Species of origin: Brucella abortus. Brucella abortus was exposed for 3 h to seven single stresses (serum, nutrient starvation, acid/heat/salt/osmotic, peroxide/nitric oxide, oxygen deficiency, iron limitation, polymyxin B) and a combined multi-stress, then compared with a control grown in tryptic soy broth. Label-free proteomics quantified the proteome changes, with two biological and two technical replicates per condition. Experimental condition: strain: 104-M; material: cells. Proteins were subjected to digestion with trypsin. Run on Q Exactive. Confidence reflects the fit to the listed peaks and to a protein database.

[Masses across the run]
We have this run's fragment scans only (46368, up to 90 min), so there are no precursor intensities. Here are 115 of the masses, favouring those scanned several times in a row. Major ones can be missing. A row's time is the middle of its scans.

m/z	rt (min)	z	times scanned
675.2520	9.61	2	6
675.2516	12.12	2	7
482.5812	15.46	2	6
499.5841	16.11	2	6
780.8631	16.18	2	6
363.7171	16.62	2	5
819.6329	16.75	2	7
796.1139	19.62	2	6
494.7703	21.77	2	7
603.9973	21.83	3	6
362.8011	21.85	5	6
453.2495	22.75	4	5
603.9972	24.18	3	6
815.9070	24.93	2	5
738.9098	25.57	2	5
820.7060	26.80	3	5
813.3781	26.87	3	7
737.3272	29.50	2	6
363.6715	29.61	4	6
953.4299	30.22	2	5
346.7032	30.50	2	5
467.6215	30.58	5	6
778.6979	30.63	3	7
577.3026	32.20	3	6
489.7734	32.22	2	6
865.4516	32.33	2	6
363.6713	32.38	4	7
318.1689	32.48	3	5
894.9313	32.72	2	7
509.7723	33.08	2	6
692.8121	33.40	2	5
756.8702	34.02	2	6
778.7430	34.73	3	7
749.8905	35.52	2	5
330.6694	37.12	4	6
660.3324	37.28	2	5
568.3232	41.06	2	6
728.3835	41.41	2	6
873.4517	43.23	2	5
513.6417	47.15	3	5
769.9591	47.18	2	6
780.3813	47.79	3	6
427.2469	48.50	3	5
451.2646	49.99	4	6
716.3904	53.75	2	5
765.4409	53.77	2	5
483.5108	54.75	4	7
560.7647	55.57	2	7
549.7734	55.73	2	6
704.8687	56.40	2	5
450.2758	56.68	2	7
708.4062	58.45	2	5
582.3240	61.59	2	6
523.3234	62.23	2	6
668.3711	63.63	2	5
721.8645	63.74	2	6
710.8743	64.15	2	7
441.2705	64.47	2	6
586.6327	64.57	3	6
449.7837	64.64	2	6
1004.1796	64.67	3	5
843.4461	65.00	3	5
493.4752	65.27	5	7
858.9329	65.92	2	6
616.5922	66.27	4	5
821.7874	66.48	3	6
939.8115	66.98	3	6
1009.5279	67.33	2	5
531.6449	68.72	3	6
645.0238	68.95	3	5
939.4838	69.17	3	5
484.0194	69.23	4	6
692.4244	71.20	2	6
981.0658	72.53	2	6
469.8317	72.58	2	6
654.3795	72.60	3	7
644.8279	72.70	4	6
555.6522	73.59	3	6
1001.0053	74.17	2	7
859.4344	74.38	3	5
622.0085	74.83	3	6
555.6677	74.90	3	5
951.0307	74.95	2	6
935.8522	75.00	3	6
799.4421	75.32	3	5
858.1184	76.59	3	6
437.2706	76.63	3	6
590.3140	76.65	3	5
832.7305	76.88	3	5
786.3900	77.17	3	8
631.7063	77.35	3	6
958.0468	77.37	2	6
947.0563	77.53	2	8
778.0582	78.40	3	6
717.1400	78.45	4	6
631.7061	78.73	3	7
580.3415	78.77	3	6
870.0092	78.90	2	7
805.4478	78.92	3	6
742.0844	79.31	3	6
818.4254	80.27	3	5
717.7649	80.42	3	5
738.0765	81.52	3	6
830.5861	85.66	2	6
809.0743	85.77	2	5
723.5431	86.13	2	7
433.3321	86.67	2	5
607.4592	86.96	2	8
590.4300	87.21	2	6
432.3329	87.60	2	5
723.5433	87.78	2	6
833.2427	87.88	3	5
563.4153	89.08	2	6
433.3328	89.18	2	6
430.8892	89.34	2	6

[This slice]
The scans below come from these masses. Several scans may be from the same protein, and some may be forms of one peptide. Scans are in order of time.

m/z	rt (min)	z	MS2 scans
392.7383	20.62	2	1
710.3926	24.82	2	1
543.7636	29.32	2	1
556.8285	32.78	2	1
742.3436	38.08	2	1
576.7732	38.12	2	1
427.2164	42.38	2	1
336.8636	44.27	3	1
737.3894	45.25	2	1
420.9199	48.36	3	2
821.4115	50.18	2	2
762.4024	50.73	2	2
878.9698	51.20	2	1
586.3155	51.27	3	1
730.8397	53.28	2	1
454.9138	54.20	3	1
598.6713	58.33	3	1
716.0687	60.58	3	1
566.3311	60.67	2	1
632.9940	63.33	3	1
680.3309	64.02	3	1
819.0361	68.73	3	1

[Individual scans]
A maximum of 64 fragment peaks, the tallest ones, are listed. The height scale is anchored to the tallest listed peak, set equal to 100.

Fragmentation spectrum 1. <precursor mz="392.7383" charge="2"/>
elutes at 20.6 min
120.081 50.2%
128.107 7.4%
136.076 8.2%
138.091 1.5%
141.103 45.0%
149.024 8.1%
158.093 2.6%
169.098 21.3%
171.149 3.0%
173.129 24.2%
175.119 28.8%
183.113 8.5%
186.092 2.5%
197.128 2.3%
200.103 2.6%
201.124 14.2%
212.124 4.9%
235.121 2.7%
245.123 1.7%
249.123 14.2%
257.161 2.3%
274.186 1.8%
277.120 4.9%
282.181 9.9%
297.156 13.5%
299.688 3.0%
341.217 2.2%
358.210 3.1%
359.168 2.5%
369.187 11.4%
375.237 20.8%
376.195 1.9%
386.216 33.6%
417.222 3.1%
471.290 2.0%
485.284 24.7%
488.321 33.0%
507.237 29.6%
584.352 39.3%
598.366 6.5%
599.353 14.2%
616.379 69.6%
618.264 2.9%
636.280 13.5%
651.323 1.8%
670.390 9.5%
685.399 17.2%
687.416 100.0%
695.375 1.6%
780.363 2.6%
Shortlist:
  VTVVPNR - fairly confident, 95%
Peak annotations: {"175.119": "y1 +R", "386.216": "y3 +PN", "485.284": "y4 +V", "584.352": "y5 +V", "685.399": "y6 +T", "201.124": "b2 +VT", "158.093": "y1-NH3", "369.187": "y3-NH3", "183.113": "b2-H2O", "282.181": "b3-H2O", "173.129": "a2"}
Another precursor seems to contribute: PAQITVR (2+), giving b2 169.098, y2 274.186, b3 297.156, y3 375.237, y4 488.321, y5 616.379, y6 687.416

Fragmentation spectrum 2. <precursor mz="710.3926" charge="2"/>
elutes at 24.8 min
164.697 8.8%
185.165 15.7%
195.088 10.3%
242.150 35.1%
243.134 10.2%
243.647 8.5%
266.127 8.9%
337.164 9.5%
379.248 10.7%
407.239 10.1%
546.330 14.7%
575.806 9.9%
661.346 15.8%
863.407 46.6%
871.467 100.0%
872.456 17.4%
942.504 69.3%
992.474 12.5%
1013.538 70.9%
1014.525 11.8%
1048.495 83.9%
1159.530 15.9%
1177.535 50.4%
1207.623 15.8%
Shortlist:
  VIGHAAPQITQER - fairly confident, 90%
Peak annotations: {"871.467": "y7", "942.504": "y8 +A", "1013.538": "y9 +A", "575.806": "y10++ +H", "1207.623": "y11 +G", "407.239": "b4", "185.165": "a2", "379.248": "a4", "195.088": "internal GH", "266.127": "internal GHA", "337.164": "internal GHAA"}
Another precursor seems to contribute: GAIEGGASDDASLQK (2+), giving b3 242.150, y5 546.330, y11 1048.495, y12 1177.535

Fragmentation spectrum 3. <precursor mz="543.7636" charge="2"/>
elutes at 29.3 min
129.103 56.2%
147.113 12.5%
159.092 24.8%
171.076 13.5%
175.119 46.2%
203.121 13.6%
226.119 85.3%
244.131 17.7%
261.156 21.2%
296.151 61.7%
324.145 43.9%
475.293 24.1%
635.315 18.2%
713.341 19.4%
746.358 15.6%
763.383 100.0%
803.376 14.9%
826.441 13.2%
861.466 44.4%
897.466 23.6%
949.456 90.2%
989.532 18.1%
Shortlist:
  HWQMVTER - confident, 99%
Peak annotations: {"175.119": "y1 +R", "635.315": "y5", "763.383": "y6 +Q", "949.456": "y7 +W", "324.145": "b2 +HW", "244.131": "y4-NH3++", "296.151": "a2", "159.092": "imm. W"}

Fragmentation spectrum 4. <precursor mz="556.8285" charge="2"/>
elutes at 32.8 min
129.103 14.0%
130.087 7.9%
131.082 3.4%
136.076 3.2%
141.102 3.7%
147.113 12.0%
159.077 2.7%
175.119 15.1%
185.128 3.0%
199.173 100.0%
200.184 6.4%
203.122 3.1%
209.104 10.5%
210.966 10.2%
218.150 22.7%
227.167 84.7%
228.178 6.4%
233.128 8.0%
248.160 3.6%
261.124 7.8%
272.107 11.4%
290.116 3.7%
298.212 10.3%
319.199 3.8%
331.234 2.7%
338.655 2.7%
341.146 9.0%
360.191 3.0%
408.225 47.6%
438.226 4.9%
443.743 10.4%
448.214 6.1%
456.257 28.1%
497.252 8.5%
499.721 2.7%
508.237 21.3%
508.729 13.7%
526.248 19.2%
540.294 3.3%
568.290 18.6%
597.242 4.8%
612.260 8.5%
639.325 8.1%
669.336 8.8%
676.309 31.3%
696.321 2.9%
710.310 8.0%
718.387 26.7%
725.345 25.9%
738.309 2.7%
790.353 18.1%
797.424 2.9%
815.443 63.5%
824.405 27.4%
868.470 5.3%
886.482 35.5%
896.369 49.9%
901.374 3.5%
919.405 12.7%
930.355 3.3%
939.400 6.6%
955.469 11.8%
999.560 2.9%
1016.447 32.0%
Shortlist:
  LLAPYVHATK - confident, 99%
Peak annotations: {"147.113": "y1 +K", "248.160": "y2 +T", "319.199": "y3 +A", "456.257": "y4 +H", "718.387": "y6 +YV", "815.443": "y7 +P", "408.225": "y7++", "886.482": "y8 +A", "443.743": "y8++", "999.560": "y9 +L", "298.212": "b3 +LLA", "129.103": "y1-H2O", "130.087": "y1-NH3", "797.424": "y7-H2O", "868.470": "y8-H2O", "360.191": "internal PYV", "497.252": "internal PYVH", "568.290": "internal PYVHA", "669.336": "internal PYVHAT", "136.076": "imm. Y"}

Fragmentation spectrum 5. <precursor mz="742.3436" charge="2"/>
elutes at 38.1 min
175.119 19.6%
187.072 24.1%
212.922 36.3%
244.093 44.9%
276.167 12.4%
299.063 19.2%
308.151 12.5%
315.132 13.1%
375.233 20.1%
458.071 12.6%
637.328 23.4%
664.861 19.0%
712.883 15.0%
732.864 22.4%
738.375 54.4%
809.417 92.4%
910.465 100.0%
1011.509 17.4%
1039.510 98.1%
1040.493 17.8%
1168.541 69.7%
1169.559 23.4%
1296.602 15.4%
Shortlist:
  GEGAEETATFDVTR with an M+1 precursor - confident, 99%
Peak annotations: {"175.119": "y1 +R", "276.167": "y2 +T", "375.233": "y3 +V", "637.328": "y5 +FD", "738.375": "y6 +T", "809.417": "y7 +A", "910.465": "y8 +T", "1039.510": "y9 +E", "1168.541": "y10 +E", "1296.602": "y12 +GA", "187.072": "b2 +GE", "244.093": "b3 +G", "315.132": "b4 +A"}

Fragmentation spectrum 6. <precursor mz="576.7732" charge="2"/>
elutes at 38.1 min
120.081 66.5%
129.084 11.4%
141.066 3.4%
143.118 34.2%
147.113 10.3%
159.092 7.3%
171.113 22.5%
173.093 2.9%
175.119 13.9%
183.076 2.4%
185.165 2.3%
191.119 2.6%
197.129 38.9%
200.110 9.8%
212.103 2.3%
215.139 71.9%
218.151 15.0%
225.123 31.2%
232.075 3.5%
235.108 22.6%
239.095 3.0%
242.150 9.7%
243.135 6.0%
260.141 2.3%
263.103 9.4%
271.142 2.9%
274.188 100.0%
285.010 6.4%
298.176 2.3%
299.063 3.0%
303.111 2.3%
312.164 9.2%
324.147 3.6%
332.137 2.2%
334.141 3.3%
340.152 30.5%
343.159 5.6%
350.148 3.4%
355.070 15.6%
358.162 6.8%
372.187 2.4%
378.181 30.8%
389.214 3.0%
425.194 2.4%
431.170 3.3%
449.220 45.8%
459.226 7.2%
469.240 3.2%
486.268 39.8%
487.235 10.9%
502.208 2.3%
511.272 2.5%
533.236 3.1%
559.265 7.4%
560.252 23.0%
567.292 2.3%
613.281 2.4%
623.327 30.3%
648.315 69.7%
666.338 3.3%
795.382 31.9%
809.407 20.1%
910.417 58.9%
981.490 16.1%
Shortlist:
  ELDFAQAC(cam)AK - confident, 99%
Peak annotations: {"147.113": "y1 +K", "218.151": "y2 +A", "378.181": "y3 +C(cam)", "449.220": "y4 +A", "648.315": "y6 +AQ", "795.382": "y7 +F", "910.417": "y8 +D", "243.135": "b2 +EL", "358.162": "b3 +D", "560.252": "y5-NH3", "225.123": "b2-H2O", "340.152": "b3-H2O", "215.139": "a2", "232.075": "internal AC(cam)", "235.108": "internal DF-CO", "263.103": "internal DF", "271.142": "internal AQA", "303.111": "internal AC(cam)A", "334.141": "internal DFA", "431.170": "internal AQAC(cam)", "120.081": "imm. F"}
Another precursor seems to contribute: GIATWHPDVR (2+), giving b2 171.113, y1 175.119, b3 242.150, y2 274.188, y3 389.214, y4 486.268, y5 623.327, b6 666.338, y6 809.407, y8 981.490

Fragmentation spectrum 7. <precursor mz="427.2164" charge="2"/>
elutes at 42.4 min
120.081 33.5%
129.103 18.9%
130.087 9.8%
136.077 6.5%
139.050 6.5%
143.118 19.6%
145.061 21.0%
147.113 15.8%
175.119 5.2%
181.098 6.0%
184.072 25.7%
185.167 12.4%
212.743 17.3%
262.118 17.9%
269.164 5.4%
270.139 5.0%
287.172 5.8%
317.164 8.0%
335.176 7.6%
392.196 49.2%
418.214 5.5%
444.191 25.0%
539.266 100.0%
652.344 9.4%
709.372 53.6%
Shortlist:
  GSGLFGGMK - confident, 99%
Peak annotations: {"147.113": "y1 +K", "335.176": "y3 +GM", "392.196": "y4 +G", "539.266": "y5 +F", "270.139": "y5++", "652.344": "y6 +L", "709.372": "y7 +G", "145.061": "b2 +GS", "129.103": "y1-H2O", "130.087": "y1-NH3", "317.164": "y3-H2O", "184.072": "b3-H2O", "418.214": "precursor-H2O++", "262.118": "internal FGG", "120.081": "imm. F"}

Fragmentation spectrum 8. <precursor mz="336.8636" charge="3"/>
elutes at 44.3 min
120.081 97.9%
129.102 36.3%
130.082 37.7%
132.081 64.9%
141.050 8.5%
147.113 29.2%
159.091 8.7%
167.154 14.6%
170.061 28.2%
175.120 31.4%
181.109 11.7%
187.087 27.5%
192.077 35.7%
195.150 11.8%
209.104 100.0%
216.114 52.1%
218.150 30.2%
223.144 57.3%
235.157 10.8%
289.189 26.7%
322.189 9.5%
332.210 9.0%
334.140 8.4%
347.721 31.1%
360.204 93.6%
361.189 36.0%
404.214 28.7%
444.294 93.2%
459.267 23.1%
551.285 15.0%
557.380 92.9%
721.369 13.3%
Shortlist:
  GWAHIGVLR - confident, 99%
Peak annotations: {"175.120": "y1 +R", "444.294": "y4 +GVL", "557.380": "y5 +I", "347.721": "y6++ +H", "721.369": "b7", "361.189": "b7++", "216.114": "a2", "322.189": "internal AHI", "159.091": "imm. W"}

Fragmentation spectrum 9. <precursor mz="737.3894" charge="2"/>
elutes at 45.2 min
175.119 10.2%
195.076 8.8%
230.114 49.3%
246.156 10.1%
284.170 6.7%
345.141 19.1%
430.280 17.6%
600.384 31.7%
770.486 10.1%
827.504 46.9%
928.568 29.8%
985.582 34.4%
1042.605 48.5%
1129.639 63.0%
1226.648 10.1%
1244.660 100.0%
Shortlist:
  TQDSGGTGGLGLAIAR - confident, 99%
Peak annotations: {"175.119": "y1 +R", "246.156": "y2 +A", "430.280": "y4 +AI", "600.384": "y6 +GL", "770.486": "y8 +GL", "827.504": "y9 +G", "928.568": "y10 +T", "985.582": "y11 +G", "1042.605": "y12 +G", "1129.639": "y13 +S", "1244.660": "y14 +D", "230.114": "b2 +TQ", "345.141": "b3 +D", "1226.648": "y14-H2O"}

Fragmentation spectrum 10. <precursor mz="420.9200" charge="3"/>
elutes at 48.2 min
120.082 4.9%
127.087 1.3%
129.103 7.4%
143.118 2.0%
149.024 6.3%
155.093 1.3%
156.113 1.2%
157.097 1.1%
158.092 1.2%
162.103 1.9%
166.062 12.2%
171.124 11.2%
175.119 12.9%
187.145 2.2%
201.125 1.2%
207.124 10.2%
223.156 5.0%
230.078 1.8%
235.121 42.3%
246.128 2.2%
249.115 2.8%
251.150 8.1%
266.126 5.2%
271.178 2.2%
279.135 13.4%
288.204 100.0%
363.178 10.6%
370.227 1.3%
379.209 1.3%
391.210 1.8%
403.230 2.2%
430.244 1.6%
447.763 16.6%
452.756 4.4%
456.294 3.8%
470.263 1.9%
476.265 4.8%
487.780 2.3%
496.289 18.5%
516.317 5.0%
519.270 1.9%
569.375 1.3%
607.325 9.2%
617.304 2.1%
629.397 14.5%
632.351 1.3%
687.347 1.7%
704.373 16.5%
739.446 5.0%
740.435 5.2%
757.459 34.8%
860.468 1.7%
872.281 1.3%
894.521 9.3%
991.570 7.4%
Shortlist:
  LGVPHQIIDIR - confident, 99%
Peak annotations: {"175.119": "y1 +R", "288.204": "y2 +I", "403.230": "y3 +D", "516.317": "y4 +I", "629.397": "y5 +I", "757.459": "y6 +Q", "894.521": "y7 +H", "447.763": "y7++", "991.570": "y8 +P", "496.289": "y8++", "632.351": "b6", "158.092": "y1-NH3", "271.178": "y2-NH3", "739.446": "y6-H2O", "740.435": "y6-NH3", "370.227": "y6-H2O++", "487.780": "y8-NH3++", "143.118": "a2", "129.103": "internal GV-CO", "157.097": "internal GV", "207.124": "internal PH-CO", "235.121": "internal PH", "266.126": "internal HQ", "363.178": "internal PHQ", "379.209": "internal HQI", "391.210": "internal GVPH", "470.263": "internal QIID", "476.265": "internal PHQI", "704.373": "internal PHQIID"}

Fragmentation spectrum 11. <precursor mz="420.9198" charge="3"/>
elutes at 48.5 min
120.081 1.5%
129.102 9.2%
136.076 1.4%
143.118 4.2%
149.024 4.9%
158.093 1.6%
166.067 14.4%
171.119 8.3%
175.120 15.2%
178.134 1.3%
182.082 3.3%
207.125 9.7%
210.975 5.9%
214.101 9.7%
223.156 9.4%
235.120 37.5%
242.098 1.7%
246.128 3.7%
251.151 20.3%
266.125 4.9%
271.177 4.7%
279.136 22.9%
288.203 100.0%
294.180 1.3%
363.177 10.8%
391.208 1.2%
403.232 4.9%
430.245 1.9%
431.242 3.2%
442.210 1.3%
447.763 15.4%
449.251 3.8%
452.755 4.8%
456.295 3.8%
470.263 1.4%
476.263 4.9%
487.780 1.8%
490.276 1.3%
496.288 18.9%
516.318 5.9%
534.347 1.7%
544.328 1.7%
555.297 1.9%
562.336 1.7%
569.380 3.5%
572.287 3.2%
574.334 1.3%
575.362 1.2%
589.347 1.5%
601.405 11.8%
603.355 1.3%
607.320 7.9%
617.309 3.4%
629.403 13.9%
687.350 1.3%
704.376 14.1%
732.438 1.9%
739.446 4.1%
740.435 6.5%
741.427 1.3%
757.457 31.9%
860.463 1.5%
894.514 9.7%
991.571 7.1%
Same precursor as scan 10 and at about the same time. Recurring here: scan 10's y3, y4, y5, y6, y7, y7++, y8 and y8++.
Shortlist:
  LGVPHQIIDIR - confident, 99%
Peak annotations: {"175.120": "y1 +R", "288.203": "y2 +I", "403.232": "y3 +D", "516.318": "y4 +I", "629.403": "y5 +I", "757.457": "y6 +Q", "894.514": "y7 +H", "447.763": "y7++", "991.571": "y8 +P", "496.288": "y8++", "574.334": "y10++ +GV", "158.093": "y1-NH3", "271.177": "y2-NH3", "739.446": "y6-H2O", "740.435": "y6-NH3", "487.780": "y8-NH3++", "143.118": "a2", "207.125": "internal PH-CO", "235.120": "internal PH", "266.125": "internal HQ", "363.177": "internal PHQ", "391.208": "internal GVPH", "470.263": "internal QIID", "476.263": "internal PHQI", "589.347": "internal PHQII", "704.376": "internal PHQIID"}

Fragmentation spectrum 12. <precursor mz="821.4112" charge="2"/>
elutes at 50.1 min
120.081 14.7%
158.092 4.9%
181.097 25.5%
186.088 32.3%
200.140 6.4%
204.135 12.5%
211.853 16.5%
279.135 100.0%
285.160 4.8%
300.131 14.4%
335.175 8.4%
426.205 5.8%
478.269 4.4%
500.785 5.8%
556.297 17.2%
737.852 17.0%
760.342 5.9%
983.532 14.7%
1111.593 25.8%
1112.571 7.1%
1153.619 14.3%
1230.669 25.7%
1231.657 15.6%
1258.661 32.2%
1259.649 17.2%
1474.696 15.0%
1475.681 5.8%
Shortlist: no reliable match

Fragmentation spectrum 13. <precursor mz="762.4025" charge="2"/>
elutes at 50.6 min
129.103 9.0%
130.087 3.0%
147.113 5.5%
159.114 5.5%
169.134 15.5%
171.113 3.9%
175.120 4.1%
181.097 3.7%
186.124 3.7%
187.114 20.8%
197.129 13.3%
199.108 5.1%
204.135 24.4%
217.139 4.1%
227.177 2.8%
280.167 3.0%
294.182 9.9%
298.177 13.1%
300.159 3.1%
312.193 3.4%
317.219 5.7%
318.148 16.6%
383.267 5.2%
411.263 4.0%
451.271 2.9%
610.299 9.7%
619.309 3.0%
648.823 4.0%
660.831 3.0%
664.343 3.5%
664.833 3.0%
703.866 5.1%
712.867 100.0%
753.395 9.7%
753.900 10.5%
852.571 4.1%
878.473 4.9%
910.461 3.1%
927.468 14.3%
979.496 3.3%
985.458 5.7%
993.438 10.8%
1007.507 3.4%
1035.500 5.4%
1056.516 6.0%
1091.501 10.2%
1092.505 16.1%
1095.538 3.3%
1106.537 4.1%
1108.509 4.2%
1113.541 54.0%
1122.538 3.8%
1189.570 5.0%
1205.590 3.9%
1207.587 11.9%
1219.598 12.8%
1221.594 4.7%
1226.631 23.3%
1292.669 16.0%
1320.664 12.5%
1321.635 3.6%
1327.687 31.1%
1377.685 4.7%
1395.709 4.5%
Shortlist: unidentified

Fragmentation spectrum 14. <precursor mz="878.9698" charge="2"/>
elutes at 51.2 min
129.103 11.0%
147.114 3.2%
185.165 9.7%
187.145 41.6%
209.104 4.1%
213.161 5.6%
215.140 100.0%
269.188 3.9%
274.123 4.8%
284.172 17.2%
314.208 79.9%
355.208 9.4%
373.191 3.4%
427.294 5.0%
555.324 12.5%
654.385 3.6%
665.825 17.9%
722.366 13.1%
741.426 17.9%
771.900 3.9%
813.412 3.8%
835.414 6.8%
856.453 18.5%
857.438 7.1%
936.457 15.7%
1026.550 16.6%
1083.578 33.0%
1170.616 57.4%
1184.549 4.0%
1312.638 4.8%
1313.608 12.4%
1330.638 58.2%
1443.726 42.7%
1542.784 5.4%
Shortlist:
  TLVIC(cam)SGGLDSVSLAHK - confident, 99%
Peak annotations: {"147.114": "y1 +K", "284.172": "y2 +H", "355.208": "y3 +A", "555.324": "y5 +SL", "654.385": "y6 +V", "741.426": "y7 +S", "856.453": "y8 +D", "1026.550": "y10 +GL", "1083.578": "y11 +G", "1170.616": "y12 +S", "1330.638": "y13 +C(cam)", "665.825": "y13++", "1443.726": "y14 +I", "722.366": "y14++", "1542.784": "y15 +V", "771.900": "y15++", "215.140": "b2 +TL", "314.208": "b3 +V", "427.294": "b4 +I", "129.103": "y1-H2O", "1312.638": "y13-H2O", "1313.608": "y13-NH3", "187.145": "a2", "185.165": "internal LV-CO", "209.104": "internal AH", "213.161": "internal LV", "274.123": "internal IC(cam)", "373.191": "internal VIC(cam)"}

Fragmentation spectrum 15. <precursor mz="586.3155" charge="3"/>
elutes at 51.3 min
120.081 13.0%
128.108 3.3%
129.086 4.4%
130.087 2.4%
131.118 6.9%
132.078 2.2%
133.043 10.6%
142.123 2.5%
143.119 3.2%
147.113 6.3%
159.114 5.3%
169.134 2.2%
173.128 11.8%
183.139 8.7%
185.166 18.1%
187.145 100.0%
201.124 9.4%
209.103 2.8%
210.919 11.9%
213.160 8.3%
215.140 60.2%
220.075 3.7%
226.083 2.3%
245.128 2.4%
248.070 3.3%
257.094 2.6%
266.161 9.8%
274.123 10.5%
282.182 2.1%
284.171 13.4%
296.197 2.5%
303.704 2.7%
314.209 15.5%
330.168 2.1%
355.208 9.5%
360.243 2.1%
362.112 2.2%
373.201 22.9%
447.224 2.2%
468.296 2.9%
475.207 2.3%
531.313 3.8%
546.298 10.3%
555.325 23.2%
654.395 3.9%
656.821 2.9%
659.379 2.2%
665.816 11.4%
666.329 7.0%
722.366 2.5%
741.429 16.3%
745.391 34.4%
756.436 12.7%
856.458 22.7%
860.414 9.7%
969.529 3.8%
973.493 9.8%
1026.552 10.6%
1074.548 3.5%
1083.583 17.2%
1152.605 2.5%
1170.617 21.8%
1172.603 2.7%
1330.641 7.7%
Same neutral mass as scan 14, at another charge and at about the same time. Shared peaks include that scan's y7, y8, y10, y11, y12, y13, y13++ and y14++.
Shortlist:
  TLVIC(cam)SGGLDSVSLAHK - confident, 99%
Peak annotations: {"147.113": "y1 +K", "284.171": "y2 +H", "355.208": "y3 +A", "468.296": "y4 +L", "555.325": "y5 +S", "654.395": "y6 +V", "741.429": "y7 +S", "856.458": "y8 +D", "969.529": "y9 +L", "1026.552": "y10 +G", "1083.583": "y11 +G", "1170.617": "y12 +S", "1330.641": "y13 +C(cam)", "665.816": "y13++", "722.366": "y14++ +I", "215.140": "b2 +TL", "314.209": "b3 +V", "130.087": "y1-NH3", "266.161": "y2-H2O", "1152.605": "y12-H2O", "656.821": "y13-H2O++", "296.197": "b3-H2O", "187.145": "a2", "173.128": "internal SL-CO", "185.166": "internal LV-CO", "201.124": "internal SL", "209.103": "internal AH", "213.160": "internal LV", "220.075": "internal C(cam)S-CO", "248.070": "internal C(cam)S", "274.123": "internal IC(cam)", "362.112": "internal C(cam)SGG", "133.043": "imm. C(cam)"}

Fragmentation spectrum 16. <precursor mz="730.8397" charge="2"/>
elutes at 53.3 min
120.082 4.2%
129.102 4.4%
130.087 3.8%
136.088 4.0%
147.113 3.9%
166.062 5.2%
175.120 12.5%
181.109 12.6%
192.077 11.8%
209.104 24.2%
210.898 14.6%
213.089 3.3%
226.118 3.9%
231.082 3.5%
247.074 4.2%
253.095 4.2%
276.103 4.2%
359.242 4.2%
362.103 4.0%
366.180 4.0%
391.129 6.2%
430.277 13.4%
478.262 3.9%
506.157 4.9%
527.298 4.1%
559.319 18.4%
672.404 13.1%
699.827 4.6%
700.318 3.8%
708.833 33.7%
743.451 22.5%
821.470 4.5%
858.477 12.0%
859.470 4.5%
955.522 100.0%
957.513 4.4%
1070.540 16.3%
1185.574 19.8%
Shortlist:
  SGMDDPDALEAAIR - confident, 99%
Peak annotations: {"175.120": "y1 +R", "359.242": "y3 +AI", "430.277": "y4 +A", "559.319": "y5 +E", "672.404": "y6 +L", "743.451": "y7 +A", "858.477": "y8 +D", "955.522": "y9 +P", "478.262": "y9++", "1070.540": "y10 +D", "1185.574": "y11 +D", "276.103": "b3 +SGM", "391.129": "b4 +D", "506.157": "b5 +D", "213.089": "internal DP", "247.074": "internal MD", "362.103": "internal MDD"}

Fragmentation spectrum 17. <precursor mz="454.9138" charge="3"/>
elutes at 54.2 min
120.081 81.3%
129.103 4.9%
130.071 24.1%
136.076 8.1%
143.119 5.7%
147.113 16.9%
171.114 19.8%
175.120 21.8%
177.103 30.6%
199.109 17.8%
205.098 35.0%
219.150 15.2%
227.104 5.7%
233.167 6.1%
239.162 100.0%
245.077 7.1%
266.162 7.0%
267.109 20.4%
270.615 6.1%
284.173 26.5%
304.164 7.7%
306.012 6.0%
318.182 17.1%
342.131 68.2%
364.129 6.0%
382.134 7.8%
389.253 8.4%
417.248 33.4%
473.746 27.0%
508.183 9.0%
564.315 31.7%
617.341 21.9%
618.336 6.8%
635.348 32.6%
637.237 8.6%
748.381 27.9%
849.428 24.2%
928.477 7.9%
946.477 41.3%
Shortlist:
  IGFVPTMGYLHK - confident, 99%
Peak annotations: {"147.113": "y1 +K", "284.173": "y2 +H", "617.341": "y5 +GYL", "748.381": "y6 +M", "849.428": "y7 +T", "946.477": "y8 +P", "473.746": "y8++", "171.114": "b2 +IG", "318.182": "b3 +F", "417.248": "b4 +V", "129.103": "y1-H2O", "266.162": "y2-H2O", "928.477": "y8-H2O", "143.119": "a2", "389.253": "a4", "177.103": "internal GF-CO", "199.109": "internal PT", "205.098": "internal GF", "304.164": "internal GFV", "120.081": "imm. F", "136.076": "imm. Y"}

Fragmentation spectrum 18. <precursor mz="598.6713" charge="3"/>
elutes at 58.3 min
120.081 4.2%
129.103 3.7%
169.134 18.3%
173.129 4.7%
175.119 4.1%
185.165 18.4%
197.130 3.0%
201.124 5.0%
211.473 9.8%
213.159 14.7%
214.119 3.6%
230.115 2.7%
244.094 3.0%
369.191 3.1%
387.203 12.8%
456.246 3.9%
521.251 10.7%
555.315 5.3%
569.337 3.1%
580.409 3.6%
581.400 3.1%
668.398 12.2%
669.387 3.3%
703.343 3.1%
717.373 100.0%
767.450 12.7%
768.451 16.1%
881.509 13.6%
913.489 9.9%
Shortlist:
  VLVDGALVNPVPVSVC(cam)R - fairly confident, 90%
Peak annotations: {"175.119": "y1 +R", "521.251": "y4 +SVC(cam)", "717.373": "y6 +PV", "913.489": "y8 +PV", "213.159": "b2 +VL", "555.315": "b6", "668.398": "b7 +L", "881.509": "b9 +VN", "185.165": "a2", "169.134": "internal PV-CO", "197.130": "internal PV", "214.119": "internal VN", "244.094": "internal DGA"}

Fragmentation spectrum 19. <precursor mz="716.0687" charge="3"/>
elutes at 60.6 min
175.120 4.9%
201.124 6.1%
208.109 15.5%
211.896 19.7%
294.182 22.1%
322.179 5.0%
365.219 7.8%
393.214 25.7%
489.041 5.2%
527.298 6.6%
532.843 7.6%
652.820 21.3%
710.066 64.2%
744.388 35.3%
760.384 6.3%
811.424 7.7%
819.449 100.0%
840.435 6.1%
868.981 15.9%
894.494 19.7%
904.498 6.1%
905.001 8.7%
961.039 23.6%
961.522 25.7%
Shortlist:
  QPLAVPEVIAIRDPETLER - fairly confident, 90%
Peak annotations: {"175.120": "y1 +R", "744.388": "y6", "819.449": "y14++", "868.981": "y15++ +V", "904.498": "y16++ +A", "961.039": "y17++ +L", "208.109": "b2-H2O", "322.179": "b3-NH3", "393.214": "b4-NH3", "710.066": "precursor-H2O+++", "905.001": "y16++ 13C"}

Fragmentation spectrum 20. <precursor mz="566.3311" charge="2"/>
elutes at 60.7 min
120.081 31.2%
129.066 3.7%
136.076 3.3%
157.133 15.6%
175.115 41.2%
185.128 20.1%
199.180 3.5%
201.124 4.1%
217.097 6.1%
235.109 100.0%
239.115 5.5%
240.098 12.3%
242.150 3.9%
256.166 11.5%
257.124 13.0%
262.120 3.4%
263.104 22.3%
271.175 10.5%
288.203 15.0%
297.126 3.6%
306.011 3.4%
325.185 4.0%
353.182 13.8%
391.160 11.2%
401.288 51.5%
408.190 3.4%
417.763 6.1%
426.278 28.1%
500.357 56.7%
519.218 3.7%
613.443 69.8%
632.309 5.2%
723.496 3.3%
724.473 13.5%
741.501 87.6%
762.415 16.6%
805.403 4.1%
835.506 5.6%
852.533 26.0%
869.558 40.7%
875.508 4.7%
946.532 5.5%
Shortlist:
  DFQQLVIIR - confident, 99%
Peak annotations: {"288.203": "y2 +IR", "401.288": "y3 +I", "500.357": "y4 +V", "613.443": "y5 +L", "741.501": "y6 +Q", "869.558": "y7 +Q", "263.104": "b2 +DF", "391.160": "b3 +Q", "519.218": "b4 +Q", "632.309": "b5 +L", "271.175": "y2-NH3", "724.473": "y6-NH3", "852.533": "y7-NH3", "235.109": "a2", "242.150": "internal QL", "257.124": "internal QQ", "120.081": "imm. F"}

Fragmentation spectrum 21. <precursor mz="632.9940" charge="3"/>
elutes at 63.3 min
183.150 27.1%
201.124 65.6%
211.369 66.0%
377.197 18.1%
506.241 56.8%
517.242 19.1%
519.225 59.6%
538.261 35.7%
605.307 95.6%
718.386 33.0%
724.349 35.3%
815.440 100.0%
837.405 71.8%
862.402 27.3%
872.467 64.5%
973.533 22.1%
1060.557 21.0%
Shortlist:
  TGHEIWLSTGPLVEAMR - confident, 99%
Peak annotations: {"377.197": "y3 +AMR", "506.241": "y4 +E", "605.307": "y5 +V", "718.386": "y6 +L", "815.440": "y7 +P", "872.467": "y8 +G", "973.533": "y9 +T", "1060.557": "y10 +S", "538.261": "b5", "724.349": "b6 +W", "201.124": "internal LS"}

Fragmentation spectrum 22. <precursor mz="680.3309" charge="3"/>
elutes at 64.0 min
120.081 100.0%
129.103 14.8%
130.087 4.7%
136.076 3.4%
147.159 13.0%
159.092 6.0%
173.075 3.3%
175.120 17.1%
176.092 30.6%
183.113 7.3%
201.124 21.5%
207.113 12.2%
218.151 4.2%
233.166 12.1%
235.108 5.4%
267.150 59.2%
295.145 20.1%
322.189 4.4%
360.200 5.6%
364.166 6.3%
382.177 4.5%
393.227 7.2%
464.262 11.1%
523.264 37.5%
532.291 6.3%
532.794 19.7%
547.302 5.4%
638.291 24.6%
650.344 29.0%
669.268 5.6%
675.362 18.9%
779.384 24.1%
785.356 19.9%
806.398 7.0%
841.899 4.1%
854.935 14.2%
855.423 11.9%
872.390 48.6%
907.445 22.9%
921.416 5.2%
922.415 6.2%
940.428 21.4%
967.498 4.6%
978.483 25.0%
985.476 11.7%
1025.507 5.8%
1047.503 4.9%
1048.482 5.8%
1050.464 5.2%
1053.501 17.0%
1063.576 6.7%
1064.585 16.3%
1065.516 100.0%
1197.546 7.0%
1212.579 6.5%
Shortlist:
  MAAEHELTGLLSFDYGQR with an M+1 precursor - confident, 99%
Peak annotations: {"175.120": "y1 +R", "360.200": "y3 +GQ", "523.264": "y4 +Y", "638.291": "y5 +D", "785.356": "y6 +F", "872.390": "y7 +S", "985.476": "y8 +L", "669.268": "b6", "940.428": "b9 +LTG", "1053.501": "b10 +L", "922.415": "b9-H2O", "1025.507": "a10", "120.081": "imm. F", "136.076": "imm. Y"}

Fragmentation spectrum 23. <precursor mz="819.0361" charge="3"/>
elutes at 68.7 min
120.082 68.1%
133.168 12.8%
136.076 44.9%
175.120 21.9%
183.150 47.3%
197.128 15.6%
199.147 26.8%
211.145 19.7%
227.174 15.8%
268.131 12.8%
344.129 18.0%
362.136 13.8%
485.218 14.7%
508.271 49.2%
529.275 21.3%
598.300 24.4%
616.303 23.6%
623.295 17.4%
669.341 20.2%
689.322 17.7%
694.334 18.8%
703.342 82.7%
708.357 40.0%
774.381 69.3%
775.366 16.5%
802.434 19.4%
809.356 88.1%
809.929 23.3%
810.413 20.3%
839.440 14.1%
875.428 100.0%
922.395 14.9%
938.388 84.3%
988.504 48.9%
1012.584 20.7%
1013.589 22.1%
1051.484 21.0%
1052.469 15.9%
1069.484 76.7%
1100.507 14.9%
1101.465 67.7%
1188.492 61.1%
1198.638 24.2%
Shortlist:
  EAFHLAGIDDPTSYEDADFWR - confident, 99%
Peak annotations: {"175.120": "y1 +R", "508.271": "y3 +FW", "623.295": "y4 +D", "694.334": "y5 +A", "809.356": "y6 +D", "938.388": "y7 +E", "1101.465": "y8 +Y", "1188.492": "y9 +S", "485.218": "b4", "598.300": "b5 +L", "669.341": "b6 +A", "839.440": "b8 +GI", "1069.484": "b10 +DD", "708.357": "b7-H2O", "1051.484": "b10-H2O", "120.082": "imm. F", "136.076": "imm. Y"}
Another precursor seems to contribute: MTEIGFNEFSTPILTASSPEGAR (3+), giving b3 362.136, y5 529.275, y6 616.303, y7 703.342, y9 875.428, b8 922.395, y10 988.504, y12 1198.638

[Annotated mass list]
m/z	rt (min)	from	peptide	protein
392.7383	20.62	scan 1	VTVVPNR	queC
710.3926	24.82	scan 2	VIGHAAPQITQER	panC
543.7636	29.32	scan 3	HWQMVTER	envZ
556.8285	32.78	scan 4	LLAPYVHATK	queC
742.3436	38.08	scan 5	GEGAEETATFDVTR with an M+1 precursor	envZ
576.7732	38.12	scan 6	ELDFAQAC(cam)AK	queC
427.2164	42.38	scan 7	GSGLFGGMK	PNPLA domain-containing protein (Q57D59)
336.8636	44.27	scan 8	GWAHIGVLR	PNPLA domain-containing protein (Q57D59)
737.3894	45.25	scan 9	TQDSGGTGGLGLAIAR	envZ
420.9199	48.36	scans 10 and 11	LGVPHQIIDIR	queC
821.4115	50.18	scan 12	unknown	-
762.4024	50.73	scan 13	unknown	-
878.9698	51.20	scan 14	TLVIC(cam)SGGLDSVSLAHK	queC
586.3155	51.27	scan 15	TLVIC(cam)SGGLDSVSLAHK	queC
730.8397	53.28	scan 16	SGMDDPDALEAAIR	panC
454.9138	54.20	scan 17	IGFVPTMGYLHK	panC
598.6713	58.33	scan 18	VLVDGALVNPVPVSVC(cam)R	PNPLA domain-containing protein (Q57D59)
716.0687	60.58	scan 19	QPLAVPEVIAIRDPETLER	panC
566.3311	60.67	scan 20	DFQQLVIIR	panC
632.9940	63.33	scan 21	TGHEIWLSTGPLVEAMR	PNPLA domain-containing protein (Q57D59)
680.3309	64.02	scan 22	MAAEHELTGLLSFDYGQR with an M+1 precursor	queC
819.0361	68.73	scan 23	EAFHLAGIDDPTSYEDADFWR	queC

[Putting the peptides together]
- Scans 1, 4, 6, 10, 11, 14, 15, 22 and 23: 7 peptides of 7-cyano-7-deazaguanine synthase (queC, Q57AT2). These scans cover residues 3-37, 41-50, 52-62, 91-97, 156-165 and 204-224 of its 232 residues.
- Scans 2, 16, 17, 19 and 20: 5 peptides of Pantothenate synthetase (panC, Q57F30). These scans cover residues 24-35, 150-158, 215-228, 234-252 and 279-291 of its 293 residues.
- Scans 3, 5 and 9: 3 peptides of histidine kinase (envZ, Q57BZ3). These scans cover residues 32-39, 283-296 and 389-404 of its 432 residues.
- Scans 7, 8, 18 and 21: 4 peptides of PNPLA domain-containing protein (BruAb1_1082, Q57D59). These scans cover residues 47-55, 110-118, 148-164 and 182-198 of its 315 residues.